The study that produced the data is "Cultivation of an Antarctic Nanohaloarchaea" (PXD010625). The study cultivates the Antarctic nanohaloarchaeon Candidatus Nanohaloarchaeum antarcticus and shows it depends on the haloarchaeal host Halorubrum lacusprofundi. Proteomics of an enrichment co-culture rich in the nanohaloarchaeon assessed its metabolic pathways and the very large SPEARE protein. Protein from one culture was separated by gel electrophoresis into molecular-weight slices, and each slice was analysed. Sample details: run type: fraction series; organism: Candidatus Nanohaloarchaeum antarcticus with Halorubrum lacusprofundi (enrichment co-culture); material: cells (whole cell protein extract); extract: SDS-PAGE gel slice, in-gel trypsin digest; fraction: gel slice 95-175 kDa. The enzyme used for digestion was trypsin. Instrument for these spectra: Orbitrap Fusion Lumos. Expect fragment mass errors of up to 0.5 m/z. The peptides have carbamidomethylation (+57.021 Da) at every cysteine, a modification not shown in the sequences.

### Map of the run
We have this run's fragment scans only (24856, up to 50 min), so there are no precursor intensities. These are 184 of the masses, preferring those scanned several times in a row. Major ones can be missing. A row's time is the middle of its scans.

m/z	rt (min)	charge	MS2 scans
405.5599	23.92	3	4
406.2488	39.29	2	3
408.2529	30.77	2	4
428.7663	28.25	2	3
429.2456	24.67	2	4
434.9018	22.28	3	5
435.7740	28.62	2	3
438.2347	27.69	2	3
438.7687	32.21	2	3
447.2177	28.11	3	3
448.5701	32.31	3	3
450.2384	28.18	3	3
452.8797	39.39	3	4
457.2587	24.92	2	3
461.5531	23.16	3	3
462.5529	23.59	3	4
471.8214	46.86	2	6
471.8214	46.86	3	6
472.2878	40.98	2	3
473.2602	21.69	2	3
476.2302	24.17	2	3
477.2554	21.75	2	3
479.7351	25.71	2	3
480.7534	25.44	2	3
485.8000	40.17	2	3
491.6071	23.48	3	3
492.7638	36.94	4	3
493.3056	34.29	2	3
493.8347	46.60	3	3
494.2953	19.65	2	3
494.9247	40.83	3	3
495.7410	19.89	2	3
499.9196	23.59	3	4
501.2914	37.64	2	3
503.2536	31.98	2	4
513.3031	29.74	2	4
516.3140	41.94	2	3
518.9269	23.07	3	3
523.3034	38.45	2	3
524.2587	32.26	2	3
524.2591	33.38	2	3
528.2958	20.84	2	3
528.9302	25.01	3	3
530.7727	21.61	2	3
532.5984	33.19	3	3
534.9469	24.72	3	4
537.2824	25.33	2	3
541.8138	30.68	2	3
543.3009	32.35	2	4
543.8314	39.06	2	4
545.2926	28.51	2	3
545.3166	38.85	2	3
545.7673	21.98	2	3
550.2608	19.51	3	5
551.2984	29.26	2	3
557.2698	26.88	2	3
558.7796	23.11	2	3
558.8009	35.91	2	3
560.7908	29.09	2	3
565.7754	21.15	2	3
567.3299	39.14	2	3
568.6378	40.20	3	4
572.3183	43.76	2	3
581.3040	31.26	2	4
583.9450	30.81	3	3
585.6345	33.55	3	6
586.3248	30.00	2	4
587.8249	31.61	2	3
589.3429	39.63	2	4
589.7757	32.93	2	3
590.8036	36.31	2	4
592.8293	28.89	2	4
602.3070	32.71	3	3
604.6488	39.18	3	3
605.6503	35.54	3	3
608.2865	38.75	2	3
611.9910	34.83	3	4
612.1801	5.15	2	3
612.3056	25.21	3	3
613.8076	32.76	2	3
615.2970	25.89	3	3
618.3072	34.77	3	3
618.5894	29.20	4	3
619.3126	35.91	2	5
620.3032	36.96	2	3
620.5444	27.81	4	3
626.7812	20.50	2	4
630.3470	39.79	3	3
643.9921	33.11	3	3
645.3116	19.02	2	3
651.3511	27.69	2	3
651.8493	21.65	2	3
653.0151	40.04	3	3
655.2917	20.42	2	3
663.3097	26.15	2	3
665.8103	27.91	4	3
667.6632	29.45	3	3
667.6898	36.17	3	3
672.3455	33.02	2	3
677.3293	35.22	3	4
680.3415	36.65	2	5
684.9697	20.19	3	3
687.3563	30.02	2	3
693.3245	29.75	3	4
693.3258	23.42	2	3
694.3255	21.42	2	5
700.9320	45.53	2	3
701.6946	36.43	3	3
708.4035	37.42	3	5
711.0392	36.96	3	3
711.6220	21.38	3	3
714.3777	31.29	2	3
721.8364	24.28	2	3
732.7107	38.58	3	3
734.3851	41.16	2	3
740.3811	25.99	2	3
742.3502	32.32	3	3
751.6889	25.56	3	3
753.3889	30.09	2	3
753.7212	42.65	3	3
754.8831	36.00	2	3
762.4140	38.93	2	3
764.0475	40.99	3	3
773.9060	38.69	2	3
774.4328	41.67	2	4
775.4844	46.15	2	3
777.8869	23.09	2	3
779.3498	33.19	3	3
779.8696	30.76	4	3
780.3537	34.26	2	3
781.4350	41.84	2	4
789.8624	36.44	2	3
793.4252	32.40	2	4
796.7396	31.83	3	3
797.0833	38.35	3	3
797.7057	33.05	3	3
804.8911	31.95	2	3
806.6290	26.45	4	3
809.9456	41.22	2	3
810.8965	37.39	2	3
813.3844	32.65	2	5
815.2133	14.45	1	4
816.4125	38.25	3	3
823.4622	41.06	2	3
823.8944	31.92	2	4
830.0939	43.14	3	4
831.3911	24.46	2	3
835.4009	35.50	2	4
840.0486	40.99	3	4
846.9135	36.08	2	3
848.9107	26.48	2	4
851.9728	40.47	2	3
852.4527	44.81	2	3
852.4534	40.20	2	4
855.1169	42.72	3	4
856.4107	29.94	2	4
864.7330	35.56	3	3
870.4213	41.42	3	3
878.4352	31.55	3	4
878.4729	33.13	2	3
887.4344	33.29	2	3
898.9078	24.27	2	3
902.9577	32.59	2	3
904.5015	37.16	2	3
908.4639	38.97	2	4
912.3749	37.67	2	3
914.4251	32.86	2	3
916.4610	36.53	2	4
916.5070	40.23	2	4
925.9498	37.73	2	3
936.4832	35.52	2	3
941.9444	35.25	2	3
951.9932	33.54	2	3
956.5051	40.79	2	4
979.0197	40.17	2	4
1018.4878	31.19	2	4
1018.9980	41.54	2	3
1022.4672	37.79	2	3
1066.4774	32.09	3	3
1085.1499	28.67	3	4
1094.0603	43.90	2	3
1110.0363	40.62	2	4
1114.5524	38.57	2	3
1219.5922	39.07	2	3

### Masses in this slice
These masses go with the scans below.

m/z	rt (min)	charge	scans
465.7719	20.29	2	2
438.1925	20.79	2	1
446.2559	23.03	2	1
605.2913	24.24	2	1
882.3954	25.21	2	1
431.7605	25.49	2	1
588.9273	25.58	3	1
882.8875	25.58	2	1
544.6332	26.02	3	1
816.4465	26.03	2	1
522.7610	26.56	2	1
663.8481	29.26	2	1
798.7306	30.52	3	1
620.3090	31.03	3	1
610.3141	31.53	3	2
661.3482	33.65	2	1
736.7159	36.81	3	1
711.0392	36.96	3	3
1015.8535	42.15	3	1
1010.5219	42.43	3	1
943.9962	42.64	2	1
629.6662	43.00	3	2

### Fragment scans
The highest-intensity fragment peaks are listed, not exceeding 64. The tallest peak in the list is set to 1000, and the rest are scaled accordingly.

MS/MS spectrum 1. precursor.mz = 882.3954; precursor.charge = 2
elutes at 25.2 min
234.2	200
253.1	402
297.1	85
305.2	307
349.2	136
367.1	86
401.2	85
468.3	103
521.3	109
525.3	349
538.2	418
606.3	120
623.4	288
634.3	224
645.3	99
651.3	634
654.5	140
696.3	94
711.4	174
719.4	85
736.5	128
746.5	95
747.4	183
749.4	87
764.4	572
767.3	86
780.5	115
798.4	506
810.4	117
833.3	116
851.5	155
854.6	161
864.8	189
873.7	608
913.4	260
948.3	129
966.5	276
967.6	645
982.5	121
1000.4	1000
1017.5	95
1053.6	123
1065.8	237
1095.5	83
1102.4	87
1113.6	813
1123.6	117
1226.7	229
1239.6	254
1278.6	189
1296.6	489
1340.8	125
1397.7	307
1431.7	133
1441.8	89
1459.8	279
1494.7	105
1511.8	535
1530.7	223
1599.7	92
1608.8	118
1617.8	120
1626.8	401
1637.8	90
Candidate sequences:
1) HDNGNIISDSGEGYASK (prob. 0.99)
Explained peaks:
234.2  y2
305.2  y3
468.3  y4
525.3  y5
654.5  y6
711.4  y7
798.4  y8
913.4  y9
1000.4  y10
1113.6  y11
1226.7  y12
1340.8  y13
1397.7  y14
1511.8  y15
1626.8  y16
253.1  b2
367.1  b3
538.2  b5
651.3  b6
764.4  b7
851.5  b8
966.5  b9
1053.6  b10
1239.6  b12
1296.6  b13
1459.8  b14
1530.7  b15
1617.8  b16
1095.5  y11-H2O
1494.7  y15-NH3
1608.8  y16-H2O
349.2  b3-H2O
521.3  b5-NH3
634.3  b6-NH3
746.5  b7-H2O
747.4  b7-NH3
1278.6  b13-H2O
1599.7  b16-H2O
623.4  a6
736.5  a7
1431.7  a14
873.7  precursor-H2O 2+

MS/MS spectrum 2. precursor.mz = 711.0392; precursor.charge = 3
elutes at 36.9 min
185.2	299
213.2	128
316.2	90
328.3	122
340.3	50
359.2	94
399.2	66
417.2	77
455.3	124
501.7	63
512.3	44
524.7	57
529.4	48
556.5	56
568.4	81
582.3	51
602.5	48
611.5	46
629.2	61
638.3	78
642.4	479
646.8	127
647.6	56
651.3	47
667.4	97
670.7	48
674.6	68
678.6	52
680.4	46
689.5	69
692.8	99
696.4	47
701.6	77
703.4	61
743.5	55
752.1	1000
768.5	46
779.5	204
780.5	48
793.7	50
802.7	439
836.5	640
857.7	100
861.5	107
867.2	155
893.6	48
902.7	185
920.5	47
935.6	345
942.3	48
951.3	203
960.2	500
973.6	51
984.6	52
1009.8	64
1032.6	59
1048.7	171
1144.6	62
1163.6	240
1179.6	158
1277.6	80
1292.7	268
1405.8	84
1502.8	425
Candidate sequences:
1) LVDAETPIEDLVGHPADALR (prob. 0.99)
Explained peaks:
359.2  y3
642.4  y6
779.5  y7
836.5  y8
935.6  y9
1048.7  y10
524.7  y10 2+
1163.6  y11
582.3  y11 2+
1292.7  y12
646.8  y12 2+
1405.8  y13
703.4  y13 2+
1502.8  y14
752.1  y14 2+
802.7  y15 2+
867.2  y16 2+
902.7  y17 2+
960.2  y18 2+
1009.8  y19 2+
213.2  b2
328.3  b3
399.2  b4
893.6  y17-H2O 2+
951.3  y18-H2O 2+
611.5  b6-H2O
185.2  a2
780.5  y7 isotope

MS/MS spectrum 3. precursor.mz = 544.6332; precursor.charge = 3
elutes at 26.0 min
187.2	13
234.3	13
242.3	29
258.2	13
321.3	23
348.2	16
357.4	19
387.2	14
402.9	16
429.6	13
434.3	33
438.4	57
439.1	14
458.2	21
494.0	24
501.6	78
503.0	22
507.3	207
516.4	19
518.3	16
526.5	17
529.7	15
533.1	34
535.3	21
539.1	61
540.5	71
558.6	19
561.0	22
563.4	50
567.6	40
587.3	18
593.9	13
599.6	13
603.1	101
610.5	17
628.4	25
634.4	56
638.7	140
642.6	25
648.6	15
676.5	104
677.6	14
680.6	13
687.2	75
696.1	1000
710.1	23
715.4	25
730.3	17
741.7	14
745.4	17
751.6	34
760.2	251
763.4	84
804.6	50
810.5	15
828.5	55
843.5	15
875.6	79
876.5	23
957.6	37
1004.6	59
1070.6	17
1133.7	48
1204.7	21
Candidate sequences:
1) LKDAAEEAKIELSSK (prob. 0.99)
Explained peaks:
321.3  y3
434.3  y4
563.4  y5
676.5  y6
804.6  y7
875.6  y8
438.4  y8 2+
1004.6  y9
503.0  y9 2+
1133.7  y10
567.6  y10 2+
1204.7  y11
603.1  y11 2+
638.7  y12 2+
696.1  y13 2+
760.2  y14 2+
507.3  y14 3+
242.3  b2
628.4  b6
828.5  b8
535.3  b10 2+
494.0  y9-H2O 2+
677.6  y6 isotope
876.5  y8 isotope

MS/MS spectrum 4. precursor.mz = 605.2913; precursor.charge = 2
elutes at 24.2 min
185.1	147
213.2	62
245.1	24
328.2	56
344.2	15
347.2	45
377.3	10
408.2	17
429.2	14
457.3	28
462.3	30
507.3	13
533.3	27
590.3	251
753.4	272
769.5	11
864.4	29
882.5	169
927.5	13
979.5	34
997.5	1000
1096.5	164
Candidate sequences:
1) IVDEYGADTAR (prob. 0.99)
Explained peaks:
347.2  y3
462.3  y4
533.3  y5
590.3  y6
753.4  y7
882.5  y8
997.5  y9
1096.5  y10
213.2  b2
328.2  b3
457.3  b4
864.4  y8-H2O
979.5  y9-H2O
185.1  a2
429.2  a4

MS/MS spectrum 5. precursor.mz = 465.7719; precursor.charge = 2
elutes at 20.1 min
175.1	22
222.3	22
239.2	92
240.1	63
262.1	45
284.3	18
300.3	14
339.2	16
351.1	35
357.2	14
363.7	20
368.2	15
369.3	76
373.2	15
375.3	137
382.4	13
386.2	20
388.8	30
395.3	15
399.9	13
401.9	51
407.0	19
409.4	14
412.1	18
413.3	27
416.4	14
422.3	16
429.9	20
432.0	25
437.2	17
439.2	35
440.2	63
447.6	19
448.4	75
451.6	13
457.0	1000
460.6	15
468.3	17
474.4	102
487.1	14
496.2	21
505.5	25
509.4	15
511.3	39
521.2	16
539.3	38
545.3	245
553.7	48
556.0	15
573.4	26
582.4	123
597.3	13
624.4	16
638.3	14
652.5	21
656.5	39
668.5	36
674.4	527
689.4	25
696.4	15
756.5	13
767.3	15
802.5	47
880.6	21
Candidate sequences:
1) QKEAVISR (prob. 0.99)
Explained peaks:
175.1  y1
262.1  y2
375.3  y3
474.4  y4
545.3  y5
674.4  y6
802.5  y7
401.9  y7 2+
656.5  y6-H2O
239.2  b2-H2O
369.3  b3-NH3
439.2  b4-H2O
440.2  b4-NH3
539.3  b5-NH3
652.5  b6-NH3
457.0  precursor-H2O 2+

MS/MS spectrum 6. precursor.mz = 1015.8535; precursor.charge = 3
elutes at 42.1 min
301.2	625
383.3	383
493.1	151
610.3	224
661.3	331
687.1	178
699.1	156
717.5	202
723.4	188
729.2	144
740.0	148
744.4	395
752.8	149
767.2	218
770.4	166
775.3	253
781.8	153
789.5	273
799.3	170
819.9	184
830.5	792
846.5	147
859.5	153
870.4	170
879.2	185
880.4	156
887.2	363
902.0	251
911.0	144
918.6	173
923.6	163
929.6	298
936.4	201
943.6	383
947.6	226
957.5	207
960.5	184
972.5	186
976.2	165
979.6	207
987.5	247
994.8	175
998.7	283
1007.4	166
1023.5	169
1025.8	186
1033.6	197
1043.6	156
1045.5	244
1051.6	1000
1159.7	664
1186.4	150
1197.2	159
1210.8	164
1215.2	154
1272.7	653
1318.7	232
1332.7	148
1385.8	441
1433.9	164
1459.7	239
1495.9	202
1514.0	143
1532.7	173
Candidate sequences:
1) DM(ox)KPGAAGPPLPGLDVQILDTLGDEVEPGK (prob. 0.90)
Explained peaks:
301.2  y3
830.5  y8
943.6  y9
1159.7  y11
1272.7  y12
1385.8  y13
744.4  b8
1051.6  b11
1318.7  b14
1433.9  b15
717.5  b15 2+
1532.7  b16
767.2  b16 2+
887.2  b18 2+
1495.9  y14-H2O
1033.6  b11-H2O

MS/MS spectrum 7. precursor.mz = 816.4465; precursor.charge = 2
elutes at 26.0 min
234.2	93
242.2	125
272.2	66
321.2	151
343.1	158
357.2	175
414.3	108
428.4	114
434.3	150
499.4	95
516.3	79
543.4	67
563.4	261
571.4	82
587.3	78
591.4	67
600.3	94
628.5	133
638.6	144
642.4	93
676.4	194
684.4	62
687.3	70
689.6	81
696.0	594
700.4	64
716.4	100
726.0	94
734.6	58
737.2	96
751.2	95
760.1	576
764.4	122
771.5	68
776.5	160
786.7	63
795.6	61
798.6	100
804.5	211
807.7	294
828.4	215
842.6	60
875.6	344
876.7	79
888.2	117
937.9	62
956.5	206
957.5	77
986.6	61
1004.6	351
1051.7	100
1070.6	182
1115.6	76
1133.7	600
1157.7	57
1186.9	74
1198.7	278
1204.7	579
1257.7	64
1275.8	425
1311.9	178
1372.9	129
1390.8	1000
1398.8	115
The same neutral mass as scan 3, in a different charge state and at about the same time. Recurring here: that scan's y7, y8, y9, y10, y11, y12 2+, y13 2+ and y14 2+.
Candidate sequences:
1) LKDAAEEAKIELSSK (prob. 0.99)
Explained peaks:
234.2  y2
321.2  y3
434.3  y4
563.4  y5
676.4  y6
804.5  y7
875.6  y8
1004.6  y9
1133.7  y10
1204.7  y11
1275.8  y12
638.6  y12 2+
1390.8  y13
696.0  y13 2+
760.1  y14 2+
242.2  b2
357.2  b3
428.4  b4
499.4  b5
628.5  b6
828.4  b8
956.5  b9
1198.7  b11
1311.9  b12
1398.8  b13
786.7  y7-H2O
986.6  y9-H2O
1115.6  y10-H2O
1257.7  y12-H2O
1051.7  b10-H2O
807.7  precursor-H2O 2+
876.7  y8 isotope
957.5  b9 isotope

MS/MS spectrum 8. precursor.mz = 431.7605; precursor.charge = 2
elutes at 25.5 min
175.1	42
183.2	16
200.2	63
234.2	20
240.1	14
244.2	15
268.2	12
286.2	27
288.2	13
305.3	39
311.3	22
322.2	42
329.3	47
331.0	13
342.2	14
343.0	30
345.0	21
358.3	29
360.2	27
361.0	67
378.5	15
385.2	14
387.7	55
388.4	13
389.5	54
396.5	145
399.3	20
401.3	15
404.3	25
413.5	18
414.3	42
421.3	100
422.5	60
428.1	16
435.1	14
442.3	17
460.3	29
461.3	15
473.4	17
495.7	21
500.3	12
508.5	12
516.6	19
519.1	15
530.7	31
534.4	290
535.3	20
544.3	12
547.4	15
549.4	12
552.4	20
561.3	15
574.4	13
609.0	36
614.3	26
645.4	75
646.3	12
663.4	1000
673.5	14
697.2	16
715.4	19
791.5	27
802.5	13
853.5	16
Candidate sequences:
1) AKELVFR (prob. 0.99)
Explained peaks:
175.1  y1
322.2  y2
421.3  y3
534.4  y4
663.4  y5
791.5  y6
396.5  y6 2+
200.2  b2
329.3  b3
305.3  y2-NH3
404.3  y3-NH3
645.4  y5-H2O
311.3  b3-H2O
414.3  a4
535.3  y4 isotope
646.3  y5-H2O isotope

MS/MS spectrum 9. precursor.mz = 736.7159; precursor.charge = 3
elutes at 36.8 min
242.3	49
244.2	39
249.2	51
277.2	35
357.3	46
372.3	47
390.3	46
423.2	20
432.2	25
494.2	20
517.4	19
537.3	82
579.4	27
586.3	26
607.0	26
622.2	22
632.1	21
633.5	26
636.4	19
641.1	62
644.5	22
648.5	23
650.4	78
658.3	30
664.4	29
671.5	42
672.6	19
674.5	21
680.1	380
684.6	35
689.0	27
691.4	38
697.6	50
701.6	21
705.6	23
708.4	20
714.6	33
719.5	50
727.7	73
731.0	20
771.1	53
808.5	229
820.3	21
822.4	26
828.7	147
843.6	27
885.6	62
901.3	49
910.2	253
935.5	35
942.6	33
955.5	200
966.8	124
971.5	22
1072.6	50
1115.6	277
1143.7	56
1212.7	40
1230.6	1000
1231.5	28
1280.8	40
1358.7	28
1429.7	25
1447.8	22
Candidate sequences:
1) EFLYDFLHATQEQTIKPK (prob. 0.99)
Explained peaks:
244.2  y2
586.3  y5
714.6  y6
843.6  y7
971.5  y8
1072.6  y9
1143.7  y10
1280.8  y11
641.1  y11 2+
771.1  y13 2+
828.7  y14 2+
966.8  y16 2+
277.2  b2
390.3  b3
650.4  b5-H2O
249.2  a2
910.2  y15 2+ or b15-H2O 2+

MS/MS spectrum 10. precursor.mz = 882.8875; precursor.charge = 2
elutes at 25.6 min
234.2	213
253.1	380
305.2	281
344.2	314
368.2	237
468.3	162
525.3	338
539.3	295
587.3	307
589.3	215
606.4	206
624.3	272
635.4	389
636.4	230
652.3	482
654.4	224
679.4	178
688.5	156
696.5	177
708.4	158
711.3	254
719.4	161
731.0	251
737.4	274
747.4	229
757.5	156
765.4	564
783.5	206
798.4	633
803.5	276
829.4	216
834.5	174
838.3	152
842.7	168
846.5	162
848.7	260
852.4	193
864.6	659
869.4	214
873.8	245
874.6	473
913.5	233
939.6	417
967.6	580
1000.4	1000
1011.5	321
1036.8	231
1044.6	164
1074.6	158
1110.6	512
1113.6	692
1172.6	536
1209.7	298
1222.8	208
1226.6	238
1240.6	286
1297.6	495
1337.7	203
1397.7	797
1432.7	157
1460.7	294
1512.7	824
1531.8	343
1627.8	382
Compared with scan 1, the neutral mass is about 0.98 Da heavier. Shared peaks include scan 1's y6, y7, y8, y9, y10, y11, y12 and y14.
Candidate sequences:
1) HDN(deam)GNIISDSGEGYASK (prob. 0.98)
Explained peaks:
234.2  y2
305.2  y3
468.3  y4
525.3  y5
654.4  y6
711.3  y7
798.4  y8
913.5  y9
1000.4  y10
1113.6  y11
1226.6  y12
1397.7  y14
1512.7  y15
1627.8  y16
253.1  b2
368.2  b3
539.3  b5
652.3  b6
765.4  b7
852.4  b8
967.6  b9
1240.6  b12
1297.6  b13
1460.7  b14
731.0  b14 2+
1531.8  b15
1209.7  y12-NH3
747.4  b7-H2O
834.5  b8-H2O
624.3  a6
737.4  a7
1432.7  a14
873.8  precursor-H2O 2+

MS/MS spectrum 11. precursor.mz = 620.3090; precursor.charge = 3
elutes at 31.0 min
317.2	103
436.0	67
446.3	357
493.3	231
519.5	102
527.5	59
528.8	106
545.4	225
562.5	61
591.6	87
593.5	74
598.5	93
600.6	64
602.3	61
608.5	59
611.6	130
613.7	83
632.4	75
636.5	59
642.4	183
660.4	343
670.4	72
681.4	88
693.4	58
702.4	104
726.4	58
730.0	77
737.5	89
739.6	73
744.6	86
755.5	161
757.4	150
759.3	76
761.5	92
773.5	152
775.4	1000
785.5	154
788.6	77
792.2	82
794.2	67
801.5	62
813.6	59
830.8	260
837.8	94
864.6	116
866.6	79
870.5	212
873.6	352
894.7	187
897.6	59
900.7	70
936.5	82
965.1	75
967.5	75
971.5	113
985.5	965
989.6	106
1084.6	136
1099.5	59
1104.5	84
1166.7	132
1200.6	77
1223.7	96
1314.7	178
Candidate sequences:
1) LSGRLDIDDVDDVEAAR (prob. 0.99)
Explained peaks:
317.2  y3
446.3  y4
545.4  y5
660.4  y6
775.4  y7
989.6  y9
1104.5  y10
801.5  y14 2+
873.6  y16 2+
642.4  b6
755.5  b7
870.5  b8
436.0  b8 2+
985.5  b9
493.3  b9 2+
1084.6  b10
1314.7  b12
757.4  y7-H2O
971.5  y9-H2O
1200.6  y11-NH3
864.6  y16-H2O 2+
737.5  b7-H2O
967.5  b9-H2O

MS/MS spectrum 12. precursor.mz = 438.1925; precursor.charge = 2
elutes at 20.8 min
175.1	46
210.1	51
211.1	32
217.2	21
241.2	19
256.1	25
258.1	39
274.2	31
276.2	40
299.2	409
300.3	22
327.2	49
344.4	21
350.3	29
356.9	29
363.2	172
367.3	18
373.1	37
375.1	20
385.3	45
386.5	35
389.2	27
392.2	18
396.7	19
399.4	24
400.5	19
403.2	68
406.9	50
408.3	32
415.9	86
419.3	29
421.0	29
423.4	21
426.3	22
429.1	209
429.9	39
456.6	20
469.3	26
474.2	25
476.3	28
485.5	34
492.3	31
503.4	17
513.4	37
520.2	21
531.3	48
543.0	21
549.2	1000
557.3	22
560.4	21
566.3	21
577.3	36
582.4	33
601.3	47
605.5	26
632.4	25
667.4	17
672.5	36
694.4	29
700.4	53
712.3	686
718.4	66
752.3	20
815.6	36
Candidate sequences:
1) YYGESEK (prob. 0.99)
Explained peaks:
276.2  y2
363.2  y3
492.3  y4
549.2  y5
712.3  y6
327.2  b2
513.4  b4
474.2  y4-H2O
531.3  y5-H2O
694.4  y6-H2O
299.2  a2
429.1  precursor-H2O 2+

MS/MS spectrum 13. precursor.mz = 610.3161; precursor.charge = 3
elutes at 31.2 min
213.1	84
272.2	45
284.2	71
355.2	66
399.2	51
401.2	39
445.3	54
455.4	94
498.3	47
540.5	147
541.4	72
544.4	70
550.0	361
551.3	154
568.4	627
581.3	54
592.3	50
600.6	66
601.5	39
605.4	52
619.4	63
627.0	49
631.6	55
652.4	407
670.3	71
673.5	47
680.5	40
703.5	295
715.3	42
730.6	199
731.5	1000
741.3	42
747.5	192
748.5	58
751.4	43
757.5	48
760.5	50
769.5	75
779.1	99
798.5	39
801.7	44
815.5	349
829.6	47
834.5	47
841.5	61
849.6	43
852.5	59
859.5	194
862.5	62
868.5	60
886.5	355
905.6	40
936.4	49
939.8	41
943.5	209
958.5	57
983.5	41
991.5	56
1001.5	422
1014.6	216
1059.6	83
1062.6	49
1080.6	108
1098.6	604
Candidate sequences:
1) RQVALYPDAYTNYVR (prob. 0.80)
2) RQVAIYPDAYTNYVR (prob. 0.20)
Explained peaks, assuming the first:
551.3  y4
652.4  y5
815.5  y6
886.5  y7
1001.5  y8
1098.6  y9
550.0  y9 2+
455.4  b4
568.4  b5
731.5  b6
943.5  b8
1014.6  b9
983.5  y8-H2O
1080.6  y9-H2O
703.5  a6

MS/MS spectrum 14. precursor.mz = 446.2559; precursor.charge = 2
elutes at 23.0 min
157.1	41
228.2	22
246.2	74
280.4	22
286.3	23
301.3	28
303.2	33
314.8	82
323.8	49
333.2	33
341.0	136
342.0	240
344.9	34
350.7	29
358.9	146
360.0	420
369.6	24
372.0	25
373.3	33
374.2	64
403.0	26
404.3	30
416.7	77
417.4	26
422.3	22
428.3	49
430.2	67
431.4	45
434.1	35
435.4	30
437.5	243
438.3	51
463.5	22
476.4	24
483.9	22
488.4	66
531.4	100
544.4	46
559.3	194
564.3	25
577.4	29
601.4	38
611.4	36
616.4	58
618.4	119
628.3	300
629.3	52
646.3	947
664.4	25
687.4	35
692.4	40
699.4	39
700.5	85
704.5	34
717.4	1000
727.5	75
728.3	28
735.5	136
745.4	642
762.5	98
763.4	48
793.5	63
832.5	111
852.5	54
Candidate sequences:
1) RPSFASVK (prob. 0.85)
Explained peaks:
246.2  y2
333.2  y3
404.3  y4
735.5  y7
341.0  b3
488.4  b4
559.3  b5
646.3  b6
745.4  b7
228.2  y2-H2O
628.3  b6-H2O
727.5  b7-H2O
531.4  a5
618.4  a6
717.4  a7 or y7-H2O
437.5  precursor-H2O 2+

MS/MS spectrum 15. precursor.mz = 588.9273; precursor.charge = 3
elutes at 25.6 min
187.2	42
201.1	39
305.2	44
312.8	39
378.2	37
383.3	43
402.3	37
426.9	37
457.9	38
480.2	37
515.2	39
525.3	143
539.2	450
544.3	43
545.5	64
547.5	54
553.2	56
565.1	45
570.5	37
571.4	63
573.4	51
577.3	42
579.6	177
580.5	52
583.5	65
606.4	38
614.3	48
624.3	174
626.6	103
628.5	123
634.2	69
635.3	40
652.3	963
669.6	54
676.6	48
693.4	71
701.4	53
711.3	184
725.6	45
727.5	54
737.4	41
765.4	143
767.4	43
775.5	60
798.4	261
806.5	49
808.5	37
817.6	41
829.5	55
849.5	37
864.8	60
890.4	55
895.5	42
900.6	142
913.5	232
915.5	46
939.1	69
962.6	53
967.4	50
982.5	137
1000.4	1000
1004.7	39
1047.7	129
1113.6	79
Same neutral mass as scan 10, at another charge and at about the same time. The peaks in common include that scan's b9, y3, y5, y7, y8, y9, y10 and y11.
Candidate sequences:
1) HDN(deam)GNIISDSGEGYASK (prob. 0.70)
2) HDNGN(deam)IISDSGEGYASK (prob. 0.25)
Explained peaks, assuming the first:
305.2  y3
525.3  y5
711.3  y7
798.4  y8
913.5  y9
1000.4  y10
1113.6  y11
539.2  b5
652.3  b6
765.4  b7
383.3  b7 2+
967.4  b9
693.4  y7-H2O
982.5  y10-H2O
634.2  b6-H2O
624.3  a6

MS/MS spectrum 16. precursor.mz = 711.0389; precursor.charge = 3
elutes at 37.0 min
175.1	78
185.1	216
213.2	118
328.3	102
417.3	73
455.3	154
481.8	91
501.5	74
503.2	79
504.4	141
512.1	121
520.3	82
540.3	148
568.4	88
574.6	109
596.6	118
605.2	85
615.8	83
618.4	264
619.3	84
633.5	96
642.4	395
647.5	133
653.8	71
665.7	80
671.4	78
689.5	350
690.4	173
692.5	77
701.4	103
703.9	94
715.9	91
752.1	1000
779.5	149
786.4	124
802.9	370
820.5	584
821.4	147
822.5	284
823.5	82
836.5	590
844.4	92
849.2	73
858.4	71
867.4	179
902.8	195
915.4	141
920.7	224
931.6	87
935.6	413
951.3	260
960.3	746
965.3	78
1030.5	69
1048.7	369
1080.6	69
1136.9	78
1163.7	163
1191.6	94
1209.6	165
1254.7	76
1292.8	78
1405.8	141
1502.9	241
The same precursor as scan 2 and at about the same time. The peaks in common include that scan's y12, y13, y14, y14 2+, y15 2+, y16 2+, y17 2+ and y18 2+.
Candidate sequences:
1) LVDAETPIEDLVGHPADALR (prob. 0.99)
Explained peaks:
175.1  y1
642.4  y6
779.5  y7
836.5  y8
935.6  y9
1048.7  y10
1163.7  y11
1292.8  y12
1405.8  y13
1502.9  y14
752.1  y14 2+
802.9  y15 2+
867.4  y16 2+
902.8  y17 2+
960.3  y18 2+
213.2  b2
328.3  b3
820.5  b16-H2O 2+
185.1  a2

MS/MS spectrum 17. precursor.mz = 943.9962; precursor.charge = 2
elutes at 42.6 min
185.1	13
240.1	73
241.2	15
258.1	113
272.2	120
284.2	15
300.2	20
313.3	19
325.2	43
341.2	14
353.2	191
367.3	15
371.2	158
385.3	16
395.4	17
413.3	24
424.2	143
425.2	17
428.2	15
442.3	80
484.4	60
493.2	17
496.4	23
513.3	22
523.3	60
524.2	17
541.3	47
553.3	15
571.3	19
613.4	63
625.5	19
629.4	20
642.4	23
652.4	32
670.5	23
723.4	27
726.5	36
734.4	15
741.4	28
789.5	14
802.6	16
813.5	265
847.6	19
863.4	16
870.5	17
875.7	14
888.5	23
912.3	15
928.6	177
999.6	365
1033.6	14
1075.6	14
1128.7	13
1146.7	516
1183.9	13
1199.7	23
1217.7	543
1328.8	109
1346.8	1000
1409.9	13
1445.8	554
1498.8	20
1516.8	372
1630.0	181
Candidate sequences:
1) EQLAVEAFADSLELVPR (prob. 0.99)
Explained peaks:
272.2  y2
484.4  y4
613.4  y5
726.5  y6
813.5  y7
928.6  y8
999.6  y9
1146.7  y10
1217.7  y11
1346.8  y12
1445.8  y13
1516.8  y14
1630.0  y15
258.1  b2
442.3  b4
541.3  b5
670.5  b6
741.4  b7
888.5  b8
1199.7  y11-H2O
1328.8  y12-H2O
240.1  b2-H2O
353.2  b3-H2O
424.2  b4-H2O
523.3  b5-H2O
652.4  b6-H2O
870.5  b8-H2O
513.3  a5
642.4  a6
371.2  b3 or y3
425.2  b4-H2O isotope
524.2  b5-H2O isotope

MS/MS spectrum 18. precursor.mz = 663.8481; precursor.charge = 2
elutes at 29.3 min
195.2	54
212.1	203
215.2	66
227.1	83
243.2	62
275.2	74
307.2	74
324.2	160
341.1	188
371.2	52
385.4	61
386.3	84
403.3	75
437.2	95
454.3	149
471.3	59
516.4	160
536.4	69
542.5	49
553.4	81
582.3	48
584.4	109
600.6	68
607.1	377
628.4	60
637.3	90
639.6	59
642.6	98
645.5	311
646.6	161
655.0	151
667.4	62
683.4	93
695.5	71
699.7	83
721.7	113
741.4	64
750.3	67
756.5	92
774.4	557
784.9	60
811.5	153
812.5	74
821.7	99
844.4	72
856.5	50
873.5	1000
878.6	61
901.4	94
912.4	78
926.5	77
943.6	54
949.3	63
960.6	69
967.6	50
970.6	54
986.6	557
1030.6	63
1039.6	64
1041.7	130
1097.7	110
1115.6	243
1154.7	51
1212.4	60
Candidate sequences:
1) NPEIVEEIQQK (prob. 0.99)
Explained peaks:
275.2  y2
403.3  y3
516.4  y4
645.5  y5
774.4  y6
873.5  y7
986.6  y8
1115.6  y9
607.1  y10 2+
212.1  b2
341.1  b3
454.3  b4
553.4  b5
811.5  b7
385.4  y3-H2O
386.3  y3-NH3
628.4  y5-NH3
756.5  y6-H2O
856.5  y7-NH3
1097.7  y9-H2O
195.2  b2-NH3
324.2  b3-NH3
437.2  b4-NH3
536.4  b5-NH3
655.0  precursor-H2O 2+
646.6  y5 isotope
812.5  b7 isotope

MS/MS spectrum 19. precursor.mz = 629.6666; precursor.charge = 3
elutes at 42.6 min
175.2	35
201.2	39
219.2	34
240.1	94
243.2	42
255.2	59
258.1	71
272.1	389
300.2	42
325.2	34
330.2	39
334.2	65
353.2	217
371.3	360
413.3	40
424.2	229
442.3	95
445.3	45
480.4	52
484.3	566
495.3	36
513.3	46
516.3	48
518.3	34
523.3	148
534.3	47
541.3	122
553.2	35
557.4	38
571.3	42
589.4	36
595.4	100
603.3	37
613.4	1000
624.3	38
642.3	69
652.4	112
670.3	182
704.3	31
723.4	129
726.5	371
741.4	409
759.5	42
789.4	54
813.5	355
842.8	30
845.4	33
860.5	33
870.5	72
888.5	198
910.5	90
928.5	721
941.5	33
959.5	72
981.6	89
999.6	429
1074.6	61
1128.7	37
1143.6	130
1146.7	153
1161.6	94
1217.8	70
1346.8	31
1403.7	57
Same neutral mass as scan 17, at another charge and at about the same time. The peaks in common include that scan's y5, y6, y7, y8, y9, y10, y11 and y12.
Candidate sequences:
1) EQLAVEAFADSLELVPR (prob. 0.99)
Explained peaks:
175.2  y1
272.1  y2
371.3  y3
484.3  y4
613.4  y5
726.5  y6
813.5  y7
928.5  y8
999.6  y9
1146.7  y10
1217.8  y11
1346.8  y12
258.1  b2
442.3  b4
541.3  b5
670.3  b6
741.4  b7
888.5  b8
959.5  b9
480.4  b9 2+
1074.6  b10
1161.6  b11
1403.7  b13
255.2  y2-NH3
595.4  y5-H2O
910.5  y8-H2O
981.6  y9-H2O
240.1  b2-H2O
424.2  b4-H2O
523.3  b5-H2O
652.4  b6-H2O
941.5  b9-H2O
1143.6  b11-H2O
642.3  a6
353.2  b3-H2O or y3-H2O
723.4  y13 2+ or b7-H2O

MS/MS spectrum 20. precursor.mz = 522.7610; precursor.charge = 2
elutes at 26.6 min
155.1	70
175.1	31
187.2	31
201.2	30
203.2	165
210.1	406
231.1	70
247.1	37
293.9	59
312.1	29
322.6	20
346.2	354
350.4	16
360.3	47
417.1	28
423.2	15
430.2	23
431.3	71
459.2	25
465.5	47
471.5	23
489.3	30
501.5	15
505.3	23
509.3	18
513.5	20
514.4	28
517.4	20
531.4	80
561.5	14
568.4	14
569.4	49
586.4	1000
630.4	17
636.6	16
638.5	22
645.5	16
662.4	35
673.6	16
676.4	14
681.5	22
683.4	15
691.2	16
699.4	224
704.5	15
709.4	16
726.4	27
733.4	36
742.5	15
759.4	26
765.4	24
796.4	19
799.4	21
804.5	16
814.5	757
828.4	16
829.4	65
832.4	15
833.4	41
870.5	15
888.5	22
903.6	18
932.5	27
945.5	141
Candidate sequences:
1) VMDIPENAR (prob. 0.99)
Explained peaks:
175.1  y1
360.3  y3
489.3  y4
586.4  y5
699.4  y6
814.5  y7
945.5  y8
231.1  b2
346.2  b3
459.2  b4
799.4  b7
870.5  b8
569.4  y5-NH3
681.5  y6-H2O
203.2  a2
431.3  a4

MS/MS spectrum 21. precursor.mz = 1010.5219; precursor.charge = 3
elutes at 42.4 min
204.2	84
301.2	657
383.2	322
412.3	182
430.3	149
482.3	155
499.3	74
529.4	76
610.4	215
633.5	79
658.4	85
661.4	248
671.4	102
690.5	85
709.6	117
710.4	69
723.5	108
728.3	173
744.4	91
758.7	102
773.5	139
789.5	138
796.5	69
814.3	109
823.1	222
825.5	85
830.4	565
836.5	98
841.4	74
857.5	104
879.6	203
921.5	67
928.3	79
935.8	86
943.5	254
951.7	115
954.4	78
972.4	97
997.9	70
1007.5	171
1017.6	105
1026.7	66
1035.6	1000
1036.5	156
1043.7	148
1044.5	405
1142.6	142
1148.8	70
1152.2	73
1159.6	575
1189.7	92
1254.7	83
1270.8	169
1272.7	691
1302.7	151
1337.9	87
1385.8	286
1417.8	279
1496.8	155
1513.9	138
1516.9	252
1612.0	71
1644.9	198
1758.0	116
Compared with scan 6, the neutral mass is about 15.99 Da lighter. The peaks in common include scan 6's y3, y8, y9, y11, y12 and y13. Shifted by that mass, divided by the ion's charge: scan 6's b8 to 728.3, b11 to 1035.6, b14 to 1302.7, b15 to 1417.8, b15 2+ to 709.6.
Candidate sequences:
1) DMKPGAAGPPLPGLDVQILDTLGDEVEPGK (prob. 0.99)
Explained peaks:
204.2  y2
301.2  y3
430.3  y4
658.4  y6
773.5  y7
830.4  y8
943.5  y9
1044.5  y10
1159.6  y11
1272.7  y12
1385.8  y13
1513.9  y14
997.9  y19 2+
972.4  y29 3+
671.4  b7
728.3  b8
825.5  b9
1035.6  b11
1189.7  b13
1302.7  b14
1417.8  b15
709.6  b15 2+
1516.9  b16
1644.9  b17
823.1  b17 2+
1758.0  b18
879.6  b18 2+
412.3  y4-H2O
1026.7  y10-H2O
1254.7  y12-H2O
1496.8  y14-NH3
1270.8  y26-H2O 2+
1017.6  b11-H2O
1142.6  y22-H2O 2+ or y11-NH3
1036.5  b11 isotope

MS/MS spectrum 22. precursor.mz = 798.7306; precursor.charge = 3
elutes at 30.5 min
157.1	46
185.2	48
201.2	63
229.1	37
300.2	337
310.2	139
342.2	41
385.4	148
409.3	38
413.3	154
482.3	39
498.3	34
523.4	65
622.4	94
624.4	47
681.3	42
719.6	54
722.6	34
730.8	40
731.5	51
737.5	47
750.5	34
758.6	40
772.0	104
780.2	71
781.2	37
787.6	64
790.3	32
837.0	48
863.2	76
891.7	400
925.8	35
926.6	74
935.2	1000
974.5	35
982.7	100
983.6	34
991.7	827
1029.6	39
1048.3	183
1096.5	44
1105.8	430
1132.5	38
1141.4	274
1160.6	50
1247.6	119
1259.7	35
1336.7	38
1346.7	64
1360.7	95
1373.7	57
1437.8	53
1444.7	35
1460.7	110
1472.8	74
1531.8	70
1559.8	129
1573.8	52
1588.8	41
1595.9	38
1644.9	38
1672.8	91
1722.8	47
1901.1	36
Candidate sequences:
1) IADILSGESATAERENDVNVYK (prob. 0.99)
Explained peaks:
310.2  y2
409.3  y3
523.4  y4
622.4  y5
1336.7  y11
1437.8  y12
1595.9  y14
863.2  y15 2+
891.7  y16 2+
935.2  y17 2+
991.7  y18 2+
1048.3  y19 2+
1105.8  y20 2+
1141.4  y21 2+
185.2  b2
300.2  b3
413.3  b4
1247.6  y10-H2O
982.7  y18-H2O 2+
1096.5  y20-H2O 2+
157.1  a2
385.4  a4
498.3  a5

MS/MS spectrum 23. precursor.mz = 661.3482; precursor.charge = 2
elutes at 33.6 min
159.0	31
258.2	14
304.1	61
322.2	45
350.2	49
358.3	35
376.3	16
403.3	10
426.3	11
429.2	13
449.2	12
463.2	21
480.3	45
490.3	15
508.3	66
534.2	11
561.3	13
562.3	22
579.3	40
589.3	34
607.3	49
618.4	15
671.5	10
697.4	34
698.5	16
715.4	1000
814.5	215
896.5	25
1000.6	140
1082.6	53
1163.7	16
Candidate sequences:
1) GTYWVPTASALR (prob. 0.90)
Explained peaks:
715.4  y7
358.3  y7 2+
814.5  y8
1000.6  y9
322.2  b3
508.3  b4
607.3  b5
697.4  y7-H2O
304.1  b3-H2O
490.3  b4-H2O
589.3  b5-H2O
480.3  a4
579.3  a5

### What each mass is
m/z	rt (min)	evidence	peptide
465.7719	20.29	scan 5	QKEAVISR
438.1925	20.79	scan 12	YYGESEK
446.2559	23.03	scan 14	RPSFASVK
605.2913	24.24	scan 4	IVDEYGADTAR
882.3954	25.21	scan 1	HDNGNIISDSGEGYASK
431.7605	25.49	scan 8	AKELVFR
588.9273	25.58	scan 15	HDN(deam)GNIISDSGEGYASK (site uncertain)
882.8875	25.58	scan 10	HDN(deam)GNIISDSGEGYASK
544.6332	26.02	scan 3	LKDAAEEAKIELSSK
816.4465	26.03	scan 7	LKDAAEEAKIELSSK
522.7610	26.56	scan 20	VMDIPENAR
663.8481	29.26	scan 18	NPEIVEEIQQK
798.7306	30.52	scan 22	IADILSGESATAERENDVNVYK
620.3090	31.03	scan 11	LSGRLDIDDVDDVEAAR
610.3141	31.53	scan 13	RQVALYPDAYTNYVR (I or L uncertain)
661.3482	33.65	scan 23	GTYWVPTASALR
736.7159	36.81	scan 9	EFLYDFLHATQEQTIKPK
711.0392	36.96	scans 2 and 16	LVDAETPIEDLVGHPADALR
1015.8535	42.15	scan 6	DM(ox)KPGAAGPPLPGLDVQILDTLGDEVEPGK
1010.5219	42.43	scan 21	DMKPGAAGPPLPGLDVQILDTLGDEVEPGK
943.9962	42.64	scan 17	EQLAVEAFADSLELVPR
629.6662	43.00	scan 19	EQLAVEAFADSLELVPR